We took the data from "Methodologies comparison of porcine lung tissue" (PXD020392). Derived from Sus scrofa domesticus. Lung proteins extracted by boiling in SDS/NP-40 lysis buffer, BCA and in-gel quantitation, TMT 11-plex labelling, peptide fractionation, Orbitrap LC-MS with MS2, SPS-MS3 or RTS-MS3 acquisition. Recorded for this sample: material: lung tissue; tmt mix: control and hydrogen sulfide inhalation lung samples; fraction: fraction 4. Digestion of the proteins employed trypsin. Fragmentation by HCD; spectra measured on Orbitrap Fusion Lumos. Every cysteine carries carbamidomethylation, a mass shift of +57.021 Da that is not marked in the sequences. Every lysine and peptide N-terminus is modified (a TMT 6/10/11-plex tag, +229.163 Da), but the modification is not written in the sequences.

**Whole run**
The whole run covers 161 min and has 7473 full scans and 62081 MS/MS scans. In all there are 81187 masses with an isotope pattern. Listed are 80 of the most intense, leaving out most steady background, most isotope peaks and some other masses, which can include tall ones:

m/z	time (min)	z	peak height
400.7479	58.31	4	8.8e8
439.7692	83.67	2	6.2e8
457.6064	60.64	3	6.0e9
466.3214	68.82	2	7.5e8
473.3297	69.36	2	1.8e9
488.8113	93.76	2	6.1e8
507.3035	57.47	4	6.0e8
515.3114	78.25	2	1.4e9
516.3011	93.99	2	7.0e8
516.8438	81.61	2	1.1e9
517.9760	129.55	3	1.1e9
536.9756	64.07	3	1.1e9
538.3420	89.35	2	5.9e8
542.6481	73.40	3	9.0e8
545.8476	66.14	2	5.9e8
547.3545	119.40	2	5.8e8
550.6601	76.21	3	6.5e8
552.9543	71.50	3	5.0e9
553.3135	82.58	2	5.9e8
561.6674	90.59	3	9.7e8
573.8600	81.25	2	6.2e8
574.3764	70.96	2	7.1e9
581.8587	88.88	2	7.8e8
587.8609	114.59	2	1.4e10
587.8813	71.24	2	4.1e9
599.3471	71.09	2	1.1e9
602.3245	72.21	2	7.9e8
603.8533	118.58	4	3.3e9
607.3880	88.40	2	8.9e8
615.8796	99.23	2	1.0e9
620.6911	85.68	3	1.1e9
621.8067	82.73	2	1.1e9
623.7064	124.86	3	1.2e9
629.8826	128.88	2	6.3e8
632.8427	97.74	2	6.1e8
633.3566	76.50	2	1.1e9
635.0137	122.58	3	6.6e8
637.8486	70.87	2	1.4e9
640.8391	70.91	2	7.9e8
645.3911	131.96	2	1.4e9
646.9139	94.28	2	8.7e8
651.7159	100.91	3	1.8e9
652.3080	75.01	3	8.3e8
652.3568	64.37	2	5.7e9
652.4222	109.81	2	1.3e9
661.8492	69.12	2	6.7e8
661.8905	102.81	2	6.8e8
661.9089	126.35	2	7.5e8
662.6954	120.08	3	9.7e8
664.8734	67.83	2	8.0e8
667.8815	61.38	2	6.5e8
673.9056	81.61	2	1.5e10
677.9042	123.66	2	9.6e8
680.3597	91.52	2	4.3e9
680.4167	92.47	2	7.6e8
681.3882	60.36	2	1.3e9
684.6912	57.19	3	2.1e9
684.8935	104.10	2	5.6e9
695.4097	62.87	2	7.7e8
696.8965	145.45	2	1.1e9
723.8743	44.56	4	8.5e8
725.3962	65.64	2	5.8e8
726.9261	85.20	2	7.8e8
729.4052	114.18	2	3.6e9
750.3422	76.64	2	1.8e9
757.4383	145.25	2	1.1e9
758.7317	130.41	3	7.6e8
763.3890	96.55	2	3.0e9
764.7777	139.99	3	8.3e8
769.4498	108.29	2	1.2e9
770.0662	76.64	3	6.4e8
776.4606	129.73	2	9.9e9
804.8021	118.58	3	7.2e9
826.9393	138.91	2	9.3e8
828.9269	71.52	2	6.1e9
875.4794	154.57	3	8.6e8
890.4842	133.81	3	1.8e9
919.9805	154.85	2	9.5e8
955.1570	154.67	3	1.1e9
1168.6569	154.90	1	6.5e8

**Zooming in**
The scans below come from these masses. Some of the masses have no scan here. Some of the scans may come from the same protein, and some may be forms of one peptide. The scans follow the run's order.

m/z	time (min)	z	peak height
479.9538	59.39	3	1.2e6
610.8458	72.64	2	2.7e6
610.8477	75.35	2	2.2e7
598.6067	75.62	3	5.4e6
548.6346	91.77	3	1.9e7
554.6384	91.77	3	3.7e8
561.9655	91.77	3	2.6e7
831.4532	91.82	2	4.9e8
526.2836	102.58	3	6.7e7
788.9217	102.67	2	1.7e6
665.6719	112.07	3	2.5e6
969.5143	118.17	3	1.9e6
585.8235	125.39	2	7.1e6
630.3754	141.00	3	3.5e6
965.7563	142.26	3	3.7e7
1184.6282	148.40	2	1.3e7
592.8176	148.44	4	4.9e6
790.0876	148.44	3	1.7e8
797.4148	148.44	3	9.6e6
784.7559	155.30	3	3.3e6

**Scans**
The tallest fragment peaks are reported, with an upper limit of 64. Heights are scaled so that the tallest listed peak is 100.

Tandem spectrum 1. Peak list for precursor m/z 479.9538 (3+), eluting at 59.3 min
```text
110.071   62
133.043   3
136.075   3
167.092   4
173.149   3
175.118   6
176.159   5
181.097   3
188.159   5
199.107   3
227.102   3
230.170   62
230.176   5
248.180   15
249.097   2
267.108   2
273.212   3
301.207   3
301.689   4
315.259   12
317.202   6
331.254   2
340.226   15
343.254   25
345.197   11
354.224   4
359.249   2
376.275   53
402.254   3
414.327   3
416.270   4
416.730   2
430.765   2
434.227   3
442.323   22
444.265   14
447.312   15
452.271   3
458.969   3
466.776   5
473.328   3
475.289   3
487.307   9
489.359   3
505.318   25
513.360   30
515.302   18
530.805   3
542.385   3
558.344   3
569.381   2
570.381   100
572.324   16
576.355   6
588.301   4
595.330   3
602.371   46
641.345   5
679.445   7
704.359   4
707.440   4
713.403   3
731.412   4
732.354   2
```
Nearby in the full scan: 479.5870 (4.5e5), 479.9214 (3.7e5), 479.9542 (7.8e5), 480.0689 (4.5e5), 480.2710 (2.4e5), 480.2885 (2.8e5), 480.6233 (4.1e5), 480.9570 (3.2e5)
Peptide: IVAGHEPEK
P(correct): 0.99
Also possible: nothing close
Source protein: TRAF3-interacting protein 1 (A0A4X1T521)
Peak identities: 110.071 -> immonium H, 199.107 -> EP-CO internal, 227.102 -> EP internal, 230.170 -> intact tag, 249.097 -> HE-H2O internal, 267.108 -> HE internal, 301.689 -> y3++, 315.259 -> a1, 343.254 -> b1, 354.224 -> b5++, 359.249 -> y1-NH3, 376.275 -> y1, 414.327 -> a2, 442.323 -> b2, 487.307 -> y2-H2O, 505.318 -> y2, 513.360 -> b3, 542.385 -> a4, 570.381 -> b4, 602.371 -> y3, 679.445 -> a5, 707.440 -> b5, 713.403 -> y4-H2O, 731.412 -> y4

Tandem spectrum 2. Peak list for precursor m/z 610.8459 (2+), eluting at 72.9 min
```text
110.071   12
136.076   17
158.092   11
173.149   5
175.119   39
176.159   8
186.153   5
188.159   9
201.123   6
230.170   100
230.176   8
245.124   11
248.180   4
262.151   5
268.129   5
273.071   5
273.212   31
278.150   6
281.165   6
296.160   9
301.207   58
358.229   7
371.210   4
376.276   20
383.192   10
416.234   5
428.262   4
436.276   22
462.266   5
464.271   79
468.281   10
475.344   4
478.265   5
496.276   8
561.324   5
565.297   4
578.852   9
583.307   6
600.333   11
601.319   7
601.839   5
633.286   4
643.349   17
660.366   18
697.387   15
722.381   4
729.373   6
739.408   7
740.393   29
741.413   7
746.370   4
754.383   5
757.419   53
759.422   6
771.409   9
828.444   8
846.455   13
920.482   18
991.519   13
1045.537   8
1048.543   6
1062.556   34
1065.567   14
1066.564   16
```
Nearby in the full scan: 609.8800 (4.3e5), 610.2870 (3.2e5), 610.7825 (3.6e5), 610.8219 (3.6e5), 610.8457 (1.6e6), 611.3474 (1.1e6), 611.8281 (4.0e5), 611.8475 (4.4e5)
Peptide: AYPPTSLSR
P(correct): 0.99
Also possible: nothing close
Source protein: NAD(P)H-hydrate epimerase (APOA1BP, A0A4X1VXY4)
Peak identities: 136.076 -> immonium Y, 158.092 -> y1-NH3, 175.119 -> y1, 201.123 -> SL internal, 230.170 -> intact tag, 245.124 -> y2-NH3, 262.151 -> y2, 273.212 -> a1, 278.150 -> PPT-H2O internal, 296.160 -> PPT internal, 301.207 -> b1, 383.192 -> PPTS internal, 436.276 -> a2, 462.266 -> y4, 464.271 -> b2, 496.276 -> PPTSL internal, 561.324 -> b3, 583.307 -> PPTSLS internal, 601.839 -> precursor-H2O++, 660.366 -> y6, 739.408 -> y7-H2O, 740.393 -> y7-NH3, 741.413 -> b5-H2O, 757.419 -> y7, 759.422 -> b5, 828.444 -> b6-H2O, 846.455 -> b6, 920.482 -> y8

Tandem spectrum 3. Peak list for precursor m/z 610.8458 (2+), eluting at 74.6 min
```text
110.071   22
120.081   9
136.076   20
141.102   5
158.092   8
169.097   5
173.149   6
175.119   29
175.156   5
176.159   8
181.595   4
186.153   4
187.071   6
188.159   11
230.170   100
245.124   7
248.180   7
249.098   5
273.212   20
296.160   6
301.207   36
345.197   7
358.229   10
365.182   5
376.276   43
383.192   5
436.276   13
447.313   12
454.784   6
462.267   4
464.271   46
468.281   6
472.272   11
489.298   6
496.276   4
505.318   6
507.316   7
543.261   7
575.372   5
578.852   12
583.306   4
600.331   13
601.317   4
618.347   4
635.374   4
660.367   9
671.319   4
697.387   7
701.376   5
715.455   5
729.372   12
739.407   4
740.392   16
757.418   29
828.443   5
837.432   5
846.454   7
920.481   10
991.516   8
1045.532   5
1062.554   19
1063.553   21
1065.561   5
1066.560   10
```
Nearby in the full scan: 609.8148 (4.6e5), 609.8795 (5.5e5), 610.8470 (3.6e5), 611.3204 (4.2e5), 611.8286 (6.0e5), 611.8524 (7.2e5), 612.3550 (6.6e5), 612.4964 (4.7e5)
Same precursor as scan 2, but 2 min later. Recurring here: scan 2's b1, b2, b6, y1, y4, y6, y7 and y8.
Peptide: AYPPTSLSR
P(correct): 0.99
Also possible: nothing close
Source protein: NAD(P)H-hydrate epimerase (APOA1BP, A0A4X1VXY4)
Peak identities: 136.076 -> immonium Y, 158.092 -> y1-NH3, 175.119 -> y1, 230.170 -> intact tag, 245.124 -> y2-NH3, 273.212 -> a1, 296.160 -> PPT internal, 301.207 -> b1, 383.192 -> PPTS internal, 436.276 -> a2, 462.267 -> y4, 464.271 -> b2, 496.276 -> PPTSL internal, 583.306 -> PPTSLS internal, 660.367 -> y6, 739.407 -> y7-H2O, 740.392 -> y7-NH3, 757.418 -> y7, 828.443 -> b6-H2O, 846.454 -> b6, 920.481 -> y8

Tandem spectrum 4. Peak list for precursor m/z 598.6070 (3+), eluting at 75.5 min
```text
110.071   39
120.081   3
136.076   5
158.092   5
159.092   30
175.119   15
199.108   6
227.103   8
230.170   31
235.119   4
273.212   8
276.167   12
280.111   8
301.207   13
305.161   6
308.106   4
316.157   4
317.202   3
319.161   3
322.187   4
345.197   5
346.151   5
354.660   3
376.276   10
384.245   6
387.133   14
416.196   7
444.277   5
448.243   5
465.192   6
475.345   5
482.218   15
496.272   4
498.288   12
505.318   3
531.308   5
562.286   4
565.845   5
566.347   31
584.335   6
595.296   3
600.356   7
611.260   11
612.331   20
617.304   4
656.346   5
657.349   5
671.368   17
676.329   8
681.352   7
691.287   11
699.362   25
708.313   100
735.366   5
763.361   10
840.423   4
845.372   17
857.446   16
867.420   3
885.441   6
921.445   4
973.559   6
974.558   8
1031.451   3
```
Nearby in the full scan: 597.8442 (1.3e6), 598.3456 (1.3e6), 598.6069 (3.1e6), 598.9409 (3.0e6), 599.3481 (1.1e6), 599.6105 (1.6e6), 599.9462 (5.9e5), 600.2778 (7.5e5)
Peptide: AM(ox)NNSWHPECFR
P(correct): 0.99
Also possible: nothing close
Source protein: LIM and senescent cell antigen-like-containing domain protein (LIMS1, A0A8D1M8F7)
Peak identities: 110.071 -> immonium H, 120.081 -> immonium F, 158.092 -> y1-NH3, 159.092 -> immonium W, 175.119 -> y1, 199.108 -> PE-CO internal, 227.103 -> PE internal, 230.170 -> intact tag, 235.119 -> HP internal, 273.212 -> a1, 280.111 -> CF-CO internal, 301.207 -> b1, 305.161 -> y2-NH3, 308.106 -> CF internal, 322.187 -> y2, 346.151 -> y5-NH3++, 354.660 -> y5++, 384.245 -> b2-CH4SO, 387.133 -> PEC internal, 448.243 -> b2, 465.192 -> y3-NH3, 482.218 -> y3, 498.288 -> b3-CH4SO, 562.286 -> b3, 611.260 -> y4, 612.331 -> b4-CH4SO, 676.329 -> b4, 691.287 -> y5-NH3, 699.362 -> b5-CH4SO, 708.313 -> y5, 735.366 -> a5, 763.361 -> b5, 845.372 -> y6, 885.441 -> b6-CH4SO, 1031.451 -> y7

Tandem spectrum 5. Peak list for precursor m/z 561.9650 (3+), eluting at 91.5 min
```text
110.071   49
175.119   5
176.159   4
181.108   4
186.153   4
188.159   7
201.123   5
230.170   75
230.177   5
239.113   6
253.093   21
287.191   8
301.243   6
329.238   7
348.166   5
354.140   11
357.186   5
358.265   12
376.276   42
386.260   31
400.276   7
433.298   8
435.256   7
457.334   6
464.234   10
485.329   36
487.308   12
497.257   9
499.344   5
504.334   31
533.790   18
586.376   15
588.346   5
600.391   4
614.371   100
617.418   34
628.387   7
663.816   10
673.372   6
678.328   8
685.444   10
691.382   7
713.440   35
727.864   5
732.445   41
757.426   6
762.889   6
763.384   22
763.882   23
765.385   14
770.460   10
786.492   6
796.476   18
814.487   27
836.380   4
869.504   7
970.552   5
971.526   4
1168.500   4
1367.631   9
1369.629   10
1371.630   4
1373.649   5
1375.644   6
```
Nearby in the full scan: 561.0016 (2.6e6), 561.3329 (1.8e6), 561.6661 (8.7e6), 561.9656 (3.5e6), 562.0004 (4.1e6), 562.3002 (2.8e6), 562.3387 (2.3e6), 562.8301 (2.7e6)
Peptide: VAVEEVDEEGK with a sodium ion in place of a proton (+21.982 Da) (unlocalised)
P(correct): 0.40
Also possible: nothing close
Source protein: Prelamin-A/C (LMNA, Q3ZD69), if the peptide is right
Peak identities: 230.170 -> intact tag, 301.243 -> a1, 329.238 -> b1, 358.265 -> y1-H2O, 376.276 -> y1, 400.276 -> b2, 433.298 -> y2, 464.234 -> y6++, 499.344 -> b3, 600.391 -> a4, 628.387 -> b4, 673.372 -> y4-H2O, 678.328 -> y10++, 691.382 -> y4, 757.426 -> b5

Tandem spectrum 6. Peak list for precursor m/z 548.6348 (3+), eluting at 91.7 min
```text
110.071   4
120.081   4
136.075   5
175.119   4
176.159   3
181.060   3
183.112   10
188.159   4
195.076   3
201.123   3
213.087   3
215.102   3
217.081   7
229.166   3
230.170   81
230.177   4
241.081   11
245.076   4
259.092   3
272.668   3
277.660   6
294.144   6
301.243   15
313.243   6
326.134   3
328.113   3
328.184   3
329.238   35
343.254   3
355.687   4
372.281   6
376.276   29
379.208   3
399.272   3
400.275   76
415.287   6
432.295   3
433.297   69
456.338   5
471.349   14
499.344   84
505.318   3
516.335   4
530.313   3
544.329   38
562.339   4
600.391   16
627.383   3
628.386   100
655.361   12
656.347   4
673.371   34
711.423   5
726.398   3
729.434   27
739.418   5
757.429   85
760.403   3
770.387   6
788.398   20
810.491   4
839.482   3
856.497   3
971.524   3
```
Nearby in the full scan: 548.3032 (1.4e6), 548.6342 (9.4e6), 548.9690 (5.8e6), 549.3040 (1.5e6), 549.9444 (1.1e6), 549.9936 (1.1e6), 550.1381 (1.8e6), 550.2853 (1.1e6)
Peptide: VAVEEVDE(-h2o)EGK
P(correct): 0.50
Also possible: VAVEEVDEE(-h2o)GK (confidence 0.40)
The peaks do not settle the modification site.
Source protein: Prelamin-A/C (LMNA, Q3ZD69)
Peak identities for the first candidate: 213.087 -> E(-h2o)E-CO internal, 215.102 -> VD internal, 230.170 -> intact tag, 241.081 -> E(-h2o)E internal, 259.092 -> EE internal, 272.668 -> y3-H2O++, 301.243 -> a1, 326.134 -> VDE(-h2o) internal, 328.184 -> y4-H2O++, 329.238 -> b1, 372.281 -> a2, 376.276 -> y1, 400.275 -> b2, 415.287 -> y2-H2O, 433.297 -> y2, 471.349 -> a3, 499.344 -> b3, 544.329 -> y3-H2O, 562.339 -> y3, 600.391 -> a4, 628.386 -> b4, 655.361 -> y4-H2O, 656.347 -> y4-NH3, 673.371 -> y4, 729.434 -> a5, 739.418 -> b5-H2O, 757.429 -> b5, 770.387 -> y5-H2O, 788.398 -> y5, 856.497 -> b6, 971.524 -> b7

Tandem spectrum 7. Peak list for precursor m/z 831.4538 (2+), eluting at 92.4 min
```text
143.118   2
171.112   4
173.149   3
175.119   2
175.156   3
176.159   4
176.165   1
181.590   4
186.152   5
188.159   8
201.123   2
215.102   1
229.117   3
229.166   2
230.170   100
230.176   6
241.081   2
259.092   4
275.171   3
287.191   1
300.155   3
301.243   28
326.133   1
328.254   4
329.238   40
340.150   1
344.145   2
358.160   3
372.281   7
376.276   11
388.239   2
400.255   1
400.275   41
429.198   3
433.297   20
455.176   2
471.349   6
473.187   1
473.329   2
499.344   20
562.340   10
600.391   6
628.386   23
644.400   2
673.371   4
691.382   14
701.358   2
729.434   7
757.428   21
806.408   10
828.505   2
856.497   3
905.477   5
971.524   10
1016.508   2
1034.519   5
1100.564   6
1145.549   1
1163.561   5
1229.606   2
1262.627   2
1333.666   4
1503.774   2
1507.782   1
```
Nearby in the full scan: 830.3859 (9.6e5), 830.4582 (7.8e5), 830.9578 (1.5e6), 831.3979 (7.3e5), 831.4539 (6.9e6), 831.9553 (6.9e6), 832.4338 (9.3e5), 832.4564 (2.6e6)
Peptide: VAVEEVDEEGK
P(correct): 0.99
Also possible: nothing close
Source protein: Prelamin-A/C (LMNA, Q3ZD69)
Peak identities: 143.118 -> AV-CO internal, 171.112 -> AV internal, 201.123 -> VE-CO internal, 215.102 -> VD internal, 229.117 -> VE internal, 230.170 -> intact tag, 241.081 -> EE-H2O internal, 259.092 -> EE internal, 300.155 -> AVE internal, 301.243 -> a1, 326.133 -> EVD-H2O internal, 329.238 -> b1, 340.150 -> VEE-H2O internal, 344.145 -> EVD internal, 358.160 -> VEE internal, 372.281 -> a2, 376.276 -> y1, 400.275 -> b2, 429.198 -> AVEE internal, 433.297 -> y2, 471.349 -> a3, 473.187 -> EEVD internal, 499.344 -> b3, 562.340 -> y3, 600.391 -> a4, 628.386 -> b4, 673.371 -> y4-H2O, 691.382 -> y4, 729.434 -> a5, 757.428 -> b5, 806.408 -> y5, 828.505 -> a6, 856.497 -> b6, 905.477 -> y6, 971.524 -> b7, 1016.508 -> y7-H2O, 1034.519 -> y7, 1100.564 -> b8, 1145.549 -> y8-H2O, 1163.561 -> y8, 1229.606 -> b9, 1262.627 -> y9, 1333.666 -> y10

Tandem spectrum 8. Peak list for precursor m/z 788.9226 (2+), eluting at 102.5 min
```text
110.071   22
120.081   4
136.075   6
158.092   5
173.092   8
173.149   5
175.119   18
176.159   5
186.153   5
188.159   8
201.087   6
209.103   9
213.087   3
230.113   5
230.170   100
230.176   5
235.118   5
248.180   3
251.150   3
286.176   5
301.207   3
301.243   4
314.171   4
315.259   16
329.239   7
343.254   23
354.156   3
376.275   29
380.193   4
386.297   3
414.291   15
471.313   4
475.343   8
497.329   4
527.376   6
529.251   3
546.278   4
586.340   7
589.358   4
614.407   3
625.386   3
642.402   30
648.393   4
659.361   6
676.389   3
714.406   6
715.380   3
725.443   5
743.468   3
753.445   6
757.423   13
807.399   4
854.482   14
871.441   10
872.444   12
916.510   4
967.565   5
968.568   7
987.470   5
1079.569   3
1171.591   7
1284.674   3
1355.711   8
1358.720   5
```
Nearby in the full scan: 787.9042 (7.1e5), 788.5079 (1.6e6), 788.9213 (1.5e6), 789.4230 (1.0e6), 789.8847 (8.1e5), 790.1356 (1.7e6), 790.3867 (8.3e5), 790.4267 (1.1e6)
Peptide: LALDM(ox)EIHAYR
P(correct): 0.99
Also possible: nothing close
Source protein: Prelamin-A/C (LMNA, Q3ZD69)
Peak identities: 110.071 -> immonium H, 136.075 -> immonium Y, 158.092 -> y1-NH3, 175.119 -> y1, 230.170 -> intact tag, 315.259 -> a1, 343.254 -> b1, 380.193 -> EIH internal, 386.297 -> a2, 414.291 -> b2, 527.376 -> b3, 529.251 -> y4-NH3, 546.278 -> y4, 614.407 -> a4, 642.402 -> b4, 659.361 -> y5, 725.443 -> b5-CH4SO, 854.482 -> b6-CH4SO, 871.441 -> y7-CH4SO, 967.565 -> b7-CH4SO

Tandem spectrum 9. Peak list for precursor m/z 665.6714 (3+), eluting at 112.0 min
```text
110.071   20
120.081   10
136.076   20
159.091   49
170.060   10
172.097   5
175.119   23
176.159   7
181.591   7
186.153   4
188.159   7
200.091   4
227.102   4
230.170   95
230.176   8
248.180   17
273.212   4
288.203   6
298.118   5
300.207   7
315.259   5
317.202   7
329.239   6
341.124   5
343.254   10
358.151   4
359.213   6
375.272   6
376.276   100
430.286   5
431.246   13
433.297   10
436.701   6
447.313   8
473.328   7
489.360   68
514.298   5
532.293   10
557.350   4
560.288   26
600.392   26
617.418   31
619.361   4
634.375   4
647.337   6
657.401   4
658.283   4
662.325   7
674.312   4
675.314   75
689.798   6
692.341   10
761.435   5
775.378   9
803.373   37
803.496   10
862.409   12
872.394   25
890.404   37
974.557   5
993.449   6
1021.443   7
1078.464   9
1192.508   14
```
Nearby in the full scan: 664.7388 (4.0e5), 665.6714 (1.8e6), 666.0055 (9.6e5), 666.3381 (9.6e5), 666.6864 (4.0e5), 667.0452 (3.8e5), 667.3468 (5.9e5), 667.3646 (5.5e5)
Peptide: SNEDQSMGNWQIK
P(correct): 0.99
Also possible: nothing close
Source protein: Prelamin-A/C (LMNA, Q3ZD69)
Peak identities: 159.091 -> immonium W, 230.170 -> intact tag, 317.202 -> b1, 358.151 -> GNW internal, 376.276 -> y1, 431.246 -> b2, 489.360 -> y2, 532.293 -> a3, 560.288 -> b3, 600.392 -> y3-NH3, 617.418 -> y3, 658.283 -> b4-NH3, 675.314 -> b4, 775.378 -> a5, 803.373 -> b5, 803.496 -> y4, 862.409 -> a6, 872.394 -> b6-H2O, 890.404 -> b6, 974.557 -> y6, 993.449 -> a7, 1021.443 -> b7, 1078.464 -> b8, 1192.508 -> b9

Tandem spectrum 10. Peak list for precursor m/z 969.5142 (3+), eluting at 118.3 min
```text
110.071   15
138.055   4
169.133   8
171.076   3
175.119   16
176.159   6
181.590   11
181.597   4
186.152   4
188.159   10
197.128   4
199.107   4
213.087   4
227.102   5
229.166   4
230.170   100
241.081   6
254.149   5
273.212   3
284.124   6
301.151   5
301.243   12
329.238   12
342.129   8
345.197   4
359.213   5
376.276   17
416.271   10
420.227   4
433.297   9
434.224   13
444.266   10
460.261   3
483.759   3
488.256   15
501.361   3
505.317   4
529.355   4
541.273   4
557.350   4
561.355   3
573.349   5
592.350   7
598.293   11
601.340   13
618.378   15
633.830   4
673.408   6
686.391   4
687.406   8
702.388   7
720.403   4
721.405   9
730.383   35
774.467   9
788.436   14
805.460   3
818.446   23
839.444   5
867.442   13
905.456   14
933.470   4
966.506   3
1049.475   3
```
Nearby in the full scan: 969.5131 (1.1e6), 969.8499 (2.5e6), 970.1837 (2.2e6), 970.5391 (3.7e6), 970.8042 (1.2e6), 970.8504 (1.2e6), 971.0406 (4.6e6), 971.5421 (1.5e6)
Peptide: VSISGDKVELTCPEDPESEK
P(correct): 0.99
Also possible: nothing close
Source protein: T-cell surface glycoprotein CD3 epsilon chain (CD3e, B3VMR1)
Peak identities: 230.170 -> intact tag, 301.243 -> a1, 329.238 -> b1, 342.129 -> PED internal, 376.276 -> y1, 416.271 -> b2, 501.361 -> a3, 505.317 -> y2, 529.355 -> b3, 573.349 -> b7++, 592.350 -> y3, 673.408 -> b5, 687.406 -> b9++, 788.436 -> b6, 818.446 -> y5, 933.470 -> y6

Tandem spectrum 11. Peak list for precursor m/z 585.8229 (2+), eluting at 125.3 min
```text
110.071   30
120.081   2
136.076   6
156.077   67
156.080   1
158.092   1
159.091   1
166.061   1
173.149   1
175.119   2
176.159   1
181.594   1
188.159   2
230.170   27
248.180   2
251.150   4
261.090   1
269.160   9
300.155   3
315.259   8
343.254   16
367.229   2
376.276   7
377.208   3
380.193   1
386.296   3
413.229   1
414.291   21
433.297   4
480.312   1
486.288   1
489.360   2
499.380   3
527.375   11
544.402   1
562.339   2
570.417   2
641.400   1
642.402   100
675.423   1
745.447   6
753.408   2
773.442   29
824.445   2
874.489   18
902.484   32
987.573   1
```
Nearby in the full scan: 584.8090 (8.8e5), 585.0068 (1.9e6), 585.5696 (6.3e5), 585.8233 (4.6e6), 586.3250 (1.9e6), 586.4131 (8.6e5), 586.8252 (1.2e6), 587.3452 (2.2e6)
Compared with scan 8, the neutral mass is about 406.20 Da lighter. Shared peaks include that scan's b1, b2, b3 and b4.
Peptide: LALDMEIH
P(correct): 0.99
Also possible: nothing close
Source protein: Prelamin-A/C (LMNA, Q3ZD69)
Peak identities: 110.071 -> immonium H, 156.077 -> y1, 230.170 -> intact tag, 251.150 -> y2-H2O, 261.090 -> ME internal, 269.160 -> y2, 300.155 -> ALD internal, 315.259 -> a1, 343.254 -> b1, 380.193 -> y3-H2O, 386.296 -> a2, 414.291 -> b2, 499.380 -> a3, 527.375 -> b3, 642.402 -> b4, 745.447 -> a5, 773.442 -> b5, 874.489 -> a6, 902.484 -> b6

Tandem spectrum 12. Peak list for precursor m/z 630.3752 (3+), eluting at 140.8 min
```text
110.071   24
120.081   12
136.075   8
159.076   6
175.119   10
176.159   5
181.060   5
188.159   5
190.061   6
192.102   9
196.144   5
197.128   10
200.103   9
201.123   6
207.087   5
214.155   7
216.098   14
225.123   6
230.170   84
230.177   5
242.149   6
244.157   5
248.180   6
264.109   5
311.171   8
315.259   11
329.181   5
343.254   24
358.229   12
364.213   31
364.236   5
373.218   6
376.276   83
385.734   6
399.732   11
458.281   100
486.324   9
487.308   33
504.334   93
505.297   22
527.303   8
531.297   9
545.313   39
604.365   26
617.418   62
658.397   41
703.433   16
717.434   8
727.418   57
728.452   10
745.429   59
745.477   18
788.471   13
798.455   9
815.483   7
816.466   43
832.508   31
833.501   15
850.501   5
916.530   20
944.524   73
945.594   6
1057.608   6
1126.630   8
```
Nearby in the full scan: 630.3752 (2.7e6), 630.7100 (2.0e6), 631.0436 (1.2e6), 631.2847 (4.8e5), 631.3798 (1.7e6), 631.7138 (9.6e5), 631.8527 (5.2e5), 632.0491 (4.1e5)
Peptide: IDSLSAQLSQLQK
P(correct): 0.99
Also possible: nothing close
Source protein: Prelamin-A/C (LMNA, Q3ZD69)
Peak identities: 159.076 -> SA internal, 200.103 -> AQ internal, 201.123 -> SL internal, 214.155 -> QL-CO internal, 216.098 -> SQ internal, 230.170 -> intact tag, 242.149 -> QL internal, 244.157 -> y2-NH3++, 311.171 -> QLS-H2O internal, 315.259 -> a1, 329.181 -> QLS internal, 343.254 -> b1, 376.276 -> y1, 458.281 -> b2, 486.324 -> y2-H2O, 487.308 -> y2-NH3, 504.334 -> y2, 527.303 -> b3-H2O, 545.313 -> b3, 617.418 -> y3, 658.397 -> b4, 717.434 -> a5, 727.418 -> b5-H2O, 728.452 -> y4-NH3, 745.429 -> b5, 745.477 -> y4, 788.471 -> a6, 798.455 -> b6-H2O, 815.483 -> y5-NH3, 816.466 -> b6, 832.508 -> y5, 916.530 -> a7, 944.524 -> b7, 945.594 -> y6, 1057.608 -> b8, 1126.630 -> b9-H2O

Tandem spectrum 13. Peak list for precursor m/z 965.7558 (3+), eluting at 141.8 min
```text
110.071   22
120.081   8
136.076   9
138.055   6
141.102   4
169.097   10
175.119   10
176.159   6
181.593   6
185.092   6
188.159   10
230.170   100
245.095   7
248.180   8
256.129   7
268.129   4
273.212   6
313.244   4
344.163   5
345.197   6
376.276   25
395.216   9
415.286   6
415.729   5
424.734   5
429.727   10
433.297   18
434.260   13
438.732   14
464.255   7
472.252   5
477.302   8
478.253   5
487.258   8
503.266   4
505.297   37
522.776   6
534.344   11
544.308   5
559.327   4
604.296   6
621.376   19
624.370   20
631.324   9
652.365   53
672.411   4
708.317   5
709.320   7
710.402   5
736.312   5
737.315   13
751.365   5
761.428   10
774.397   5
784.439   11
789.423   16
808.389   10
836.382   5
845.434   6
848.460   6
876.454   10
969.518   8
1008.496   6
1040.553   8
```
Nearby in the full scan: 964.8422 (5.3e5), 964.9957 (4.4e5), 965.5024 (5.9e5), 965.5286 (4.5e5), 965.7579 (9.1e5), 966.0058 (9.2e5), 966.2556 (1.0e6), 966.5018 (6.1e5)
Peptide: no confident match
Part of the spectrum fits: FGAFHSPALEDADFDGKPM(ox)VLVAGQYSTGK, 4+, precursor 965.50. Ions: 376.276 -> y1, 433.297 -> y2, 434.260 -> b2, 505.297 -> b3, 534.344 -> y3, 621.376 -> y4, 652.365 -> b4, 784.439 -> y5, 789.423 -> b5, 876.454 -> b6, 969.518 -> y7, 1040.553 -> y8

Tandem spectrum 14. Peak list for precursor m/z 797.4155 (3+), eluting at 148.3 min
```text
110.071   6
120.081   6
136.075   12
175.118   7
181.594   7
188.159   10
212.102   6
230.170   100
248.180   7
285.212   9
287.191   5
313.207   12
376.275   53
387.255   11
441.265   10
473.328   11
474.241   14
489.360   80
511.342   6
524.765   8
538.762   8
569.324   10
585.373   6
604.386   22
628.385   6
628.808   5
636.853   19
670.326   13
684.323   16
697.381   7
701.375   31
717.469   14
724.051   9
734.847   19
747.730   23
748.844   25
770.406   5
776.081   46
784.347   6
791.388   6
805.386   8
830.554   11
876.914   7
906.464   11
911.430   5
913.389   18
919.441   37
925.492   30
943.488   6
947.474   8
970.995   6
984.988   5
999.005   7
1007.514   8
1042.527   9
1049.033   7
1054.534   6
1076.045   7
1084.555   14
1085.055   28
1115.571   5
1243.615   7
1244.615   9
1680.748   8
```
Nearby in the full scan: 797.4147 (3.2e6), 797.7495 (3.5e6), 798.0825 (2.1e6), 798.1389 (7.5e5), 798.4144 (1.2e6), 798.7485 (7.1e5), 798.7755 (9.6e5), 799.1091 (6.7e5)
Peptide: M(ox)QQQLDEYQELLDIK with a sodium ion in place of a proton (+21.982 Da); the site is not settled
P(correct): 0.90
Also possible: nothing close
Source protein: Prelamin-A/C (LMNA, Q3ZD69)
Peak identities: 136.075 -> immonium Y, 230.170 -> intact tag, 376.275 -> y1, 441.265 -> b2-CH4SO, 489.360 -> y2, 569.324 -> b3-CH4SO, 604.386 -> y3, 636.853 -> y8++, 697.381 -> b4-CH4SO, 701.375 -> y9++, 717.469 -> y4, 776.081 -> precursor-CH4SO+++, 830.554 -> y5, 925.492 -> b6-CH4SO, 943.488 -> y13++, 999.005 -> y14-NH3++, 1007.514 -> y14++, 1054.534 -> b7-CH4SO

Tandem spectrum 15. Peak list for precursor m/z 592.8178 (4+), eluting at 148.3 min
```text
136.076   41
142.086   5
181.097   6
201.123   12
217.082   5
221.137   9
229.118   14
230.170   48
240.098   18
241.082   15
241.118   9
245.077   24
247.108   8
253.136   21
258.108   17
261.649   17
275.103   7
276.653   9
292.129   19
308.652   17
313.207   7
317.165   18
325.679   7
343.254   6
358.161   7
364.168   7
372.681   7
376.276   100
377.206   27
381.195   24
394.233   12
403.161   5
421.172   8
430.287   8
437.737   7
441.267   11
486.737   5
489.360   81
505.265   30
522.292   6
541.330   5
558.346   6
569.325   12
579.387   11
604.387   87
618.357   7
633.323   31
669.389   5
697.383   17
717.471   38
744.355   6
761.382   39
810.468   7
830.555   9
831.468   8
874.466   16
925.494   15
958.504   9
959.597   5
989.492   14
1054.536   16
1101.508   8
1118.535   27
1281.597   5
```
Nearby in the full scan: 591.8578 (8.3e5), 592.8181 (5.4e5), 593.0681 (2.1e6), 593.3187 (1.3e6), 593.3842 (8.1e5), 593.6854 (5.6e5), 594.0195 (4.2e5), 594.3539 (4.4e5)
Relative to scan 14, this peptide measures about 21.98 Da lighter. Shared peaks include that scan's y1, y2, y3, y4 and y5.
Peptide: M(ox)QQQLDEYQELLDIK
P(correct): 0.99
Also possible: nothing close
Source protein: Prelamin-A/C (LMNA, Q3ZD69)
Peak identities: 136.076 -> immonium Y, 201.123 -> LD-CO internal, 217.082 -> DE-CO internal, 229.118 -> LD internal, 230.170 -> intact tag, 240.098 -> QE-H2O internal, 245.077 -> DE internal, 258.108 -> QE internal, 292.129 -> YQ internal, 358.161 -> LDE internal, 376.276 -> y1, 377.206 -> b1, 403.161 -> EYQ-H2O internal, 421.172 -> EYQ internal, 441.267 -> b2-CH4SO, 489.360 -> y2, 505.265 -> b2, 569.325 -> b3-CH4SO, 604.387 -> y3, 633.323 -> b3, 697.383 -> b4-CH4SO, 717.471 -> y4, 744.355 -> b4-NH3, 761.382 -> b4, 810.468 -> b5-CH4SO, 830.555 -> y5, 874.466 -> b5, 925.494 -> b6-CH4SO, 959.597 -> y6, 989.492 -> b6, 1054.536 -> b7-CH4SO, 1101.508 -> b7-NH3, 1118.535 -> b7, 1281.597 -> b8

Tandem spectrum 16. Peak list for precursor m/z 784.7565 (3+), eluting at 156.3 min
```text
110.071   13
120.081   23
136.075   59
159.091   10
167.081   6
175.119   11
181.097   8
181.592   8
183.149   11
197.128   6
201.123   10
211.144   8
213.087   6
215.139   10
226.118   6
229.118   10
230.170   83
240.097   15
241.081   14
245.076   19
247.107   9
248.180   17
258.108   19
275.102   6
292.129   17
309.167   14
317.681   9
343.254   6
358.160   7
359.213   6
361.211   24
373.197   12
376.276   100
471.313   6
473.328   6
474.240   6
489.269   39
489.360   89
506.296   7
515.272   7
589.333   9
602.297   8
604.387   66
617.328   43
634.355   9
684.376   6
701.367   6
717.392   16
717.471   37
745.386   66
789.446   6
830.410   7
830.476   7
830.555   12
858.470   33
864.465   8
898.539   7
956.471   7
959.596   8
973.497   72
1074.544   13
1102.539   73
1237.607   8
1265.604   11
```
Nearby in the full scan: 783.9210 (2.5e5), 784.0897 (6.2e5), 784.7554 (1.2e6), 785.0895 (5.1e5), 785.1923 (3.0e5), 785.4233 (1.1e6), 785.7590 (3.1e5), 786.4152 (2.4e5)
Against scan 15, this peptide measures about 15.99 Da lighter. Recurring here: scan 15's y1, y2, y3, y4, y5 and y6. Shifted by that mass: that scan's b1 to 361.211, b2 to 489.269, b3 to 617.328, b4 to 745.386, b5 to 858.470.
Peptide: MQQQLDEYQELLDIK
P(correct): 0.99
Also possible: nothing close
Source protein: Prelamin-A/C (LMNA, Q3ZD69)
Peak identities: 136.075 -> immonium Y, 201.123 -> LD-CO internal, 229.118 -> LD internal, 230.170 -> intact tag, 240.097 -> QE-H2O internal, 245.076 -> DE internal, 258.108 -> QE internal, 292.129 -> YQ internal, 358.160 -> LDE internal, 361.211 -> b1, 376.276 -> y1, 489.269 -> b2, 489.360 -> y2, 589.333 -> a3, 604.387 -> y3, 617.328 -> b3, 717.392 -> a4, 717.471 -> y4, 745.386 -> b4, 830.476 -> a5, 830.555 -> y5, 858.470 -> b5, 956.471 -> b6-NH3, 959.596 -> y6, 973.497 -> b6, 1074.544 -> a7, 1102.539 -> b7, 1237.607 -> a8, 1265.604 -> b8

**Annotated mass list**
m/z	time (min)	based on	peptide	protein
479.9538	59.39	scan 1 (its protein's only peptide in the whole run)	IVAGHEPEK	TRAF3-interacting protein 1 (A0A4X1T521) (rests on one peptide)
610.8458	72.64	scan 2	AYPPTSLSR	APOA1BP
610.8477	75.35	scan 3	AYPPTSLSR	APOA1BP
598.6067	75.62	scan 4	AM(ox)NNSWHPECFR	LIMS1
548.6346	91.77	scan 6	VAVEEVDE(-h2o)EGK (site uncertain)	LMNA
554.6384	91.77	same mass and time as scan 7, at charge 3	VAVEEVDEEGK	LMNA
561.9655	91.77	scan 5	VAVEEVDEEGK, carrying a sodium ion in place of a proton (+21.982 Da) at an undetermined site (only a guess)	LMNA, if the peptide is right
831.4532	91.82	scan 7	VAVEEVDEEGK	LMNA
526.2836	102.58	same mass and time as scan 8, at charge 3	LALDM(ox)EIHAYR	LMNA
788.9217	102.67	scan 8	LALDM(ox)EIHAYR	LMNA
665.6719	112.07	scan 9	SNEDQSMGNWQIK	LMNA
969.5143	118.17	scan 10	VSISGDKVELTCPEDPESEK	CD3e
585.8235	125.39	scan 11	LALDMEIH	LMNA
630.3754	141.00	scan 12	IDSLSAQLSQLQK	LMNA
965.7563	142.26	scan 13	unknown	-
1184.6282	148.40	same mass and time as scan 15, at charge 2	M(ox)QQQLDEYQELLDIK	LMNA
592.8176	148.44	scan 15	M(ox)QQQLDEYQELLDIK	LMNA
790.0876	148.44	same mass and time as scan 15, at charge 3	M(ox)QQQLDEYQELLDIK	LMNA
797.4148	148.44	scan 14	M(ox)QQQLDEYQELLDIK + a sodium ion in place of a proton (+21.982 Da) (site open)	LMNA
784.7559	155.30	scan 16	MQQQLDEYQELLDIK	LMNA

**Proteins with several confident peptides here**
- Scans 6, 7, 8, 9, 11, 12, 14, 15 and 16: 6 peptides of Prelamin-A/C (LMNA, Q3ZD69). These scans cover residues 299-311, 352-377, 440-450 and 458-470 of its 664 residues. Scan 5 may belong here too.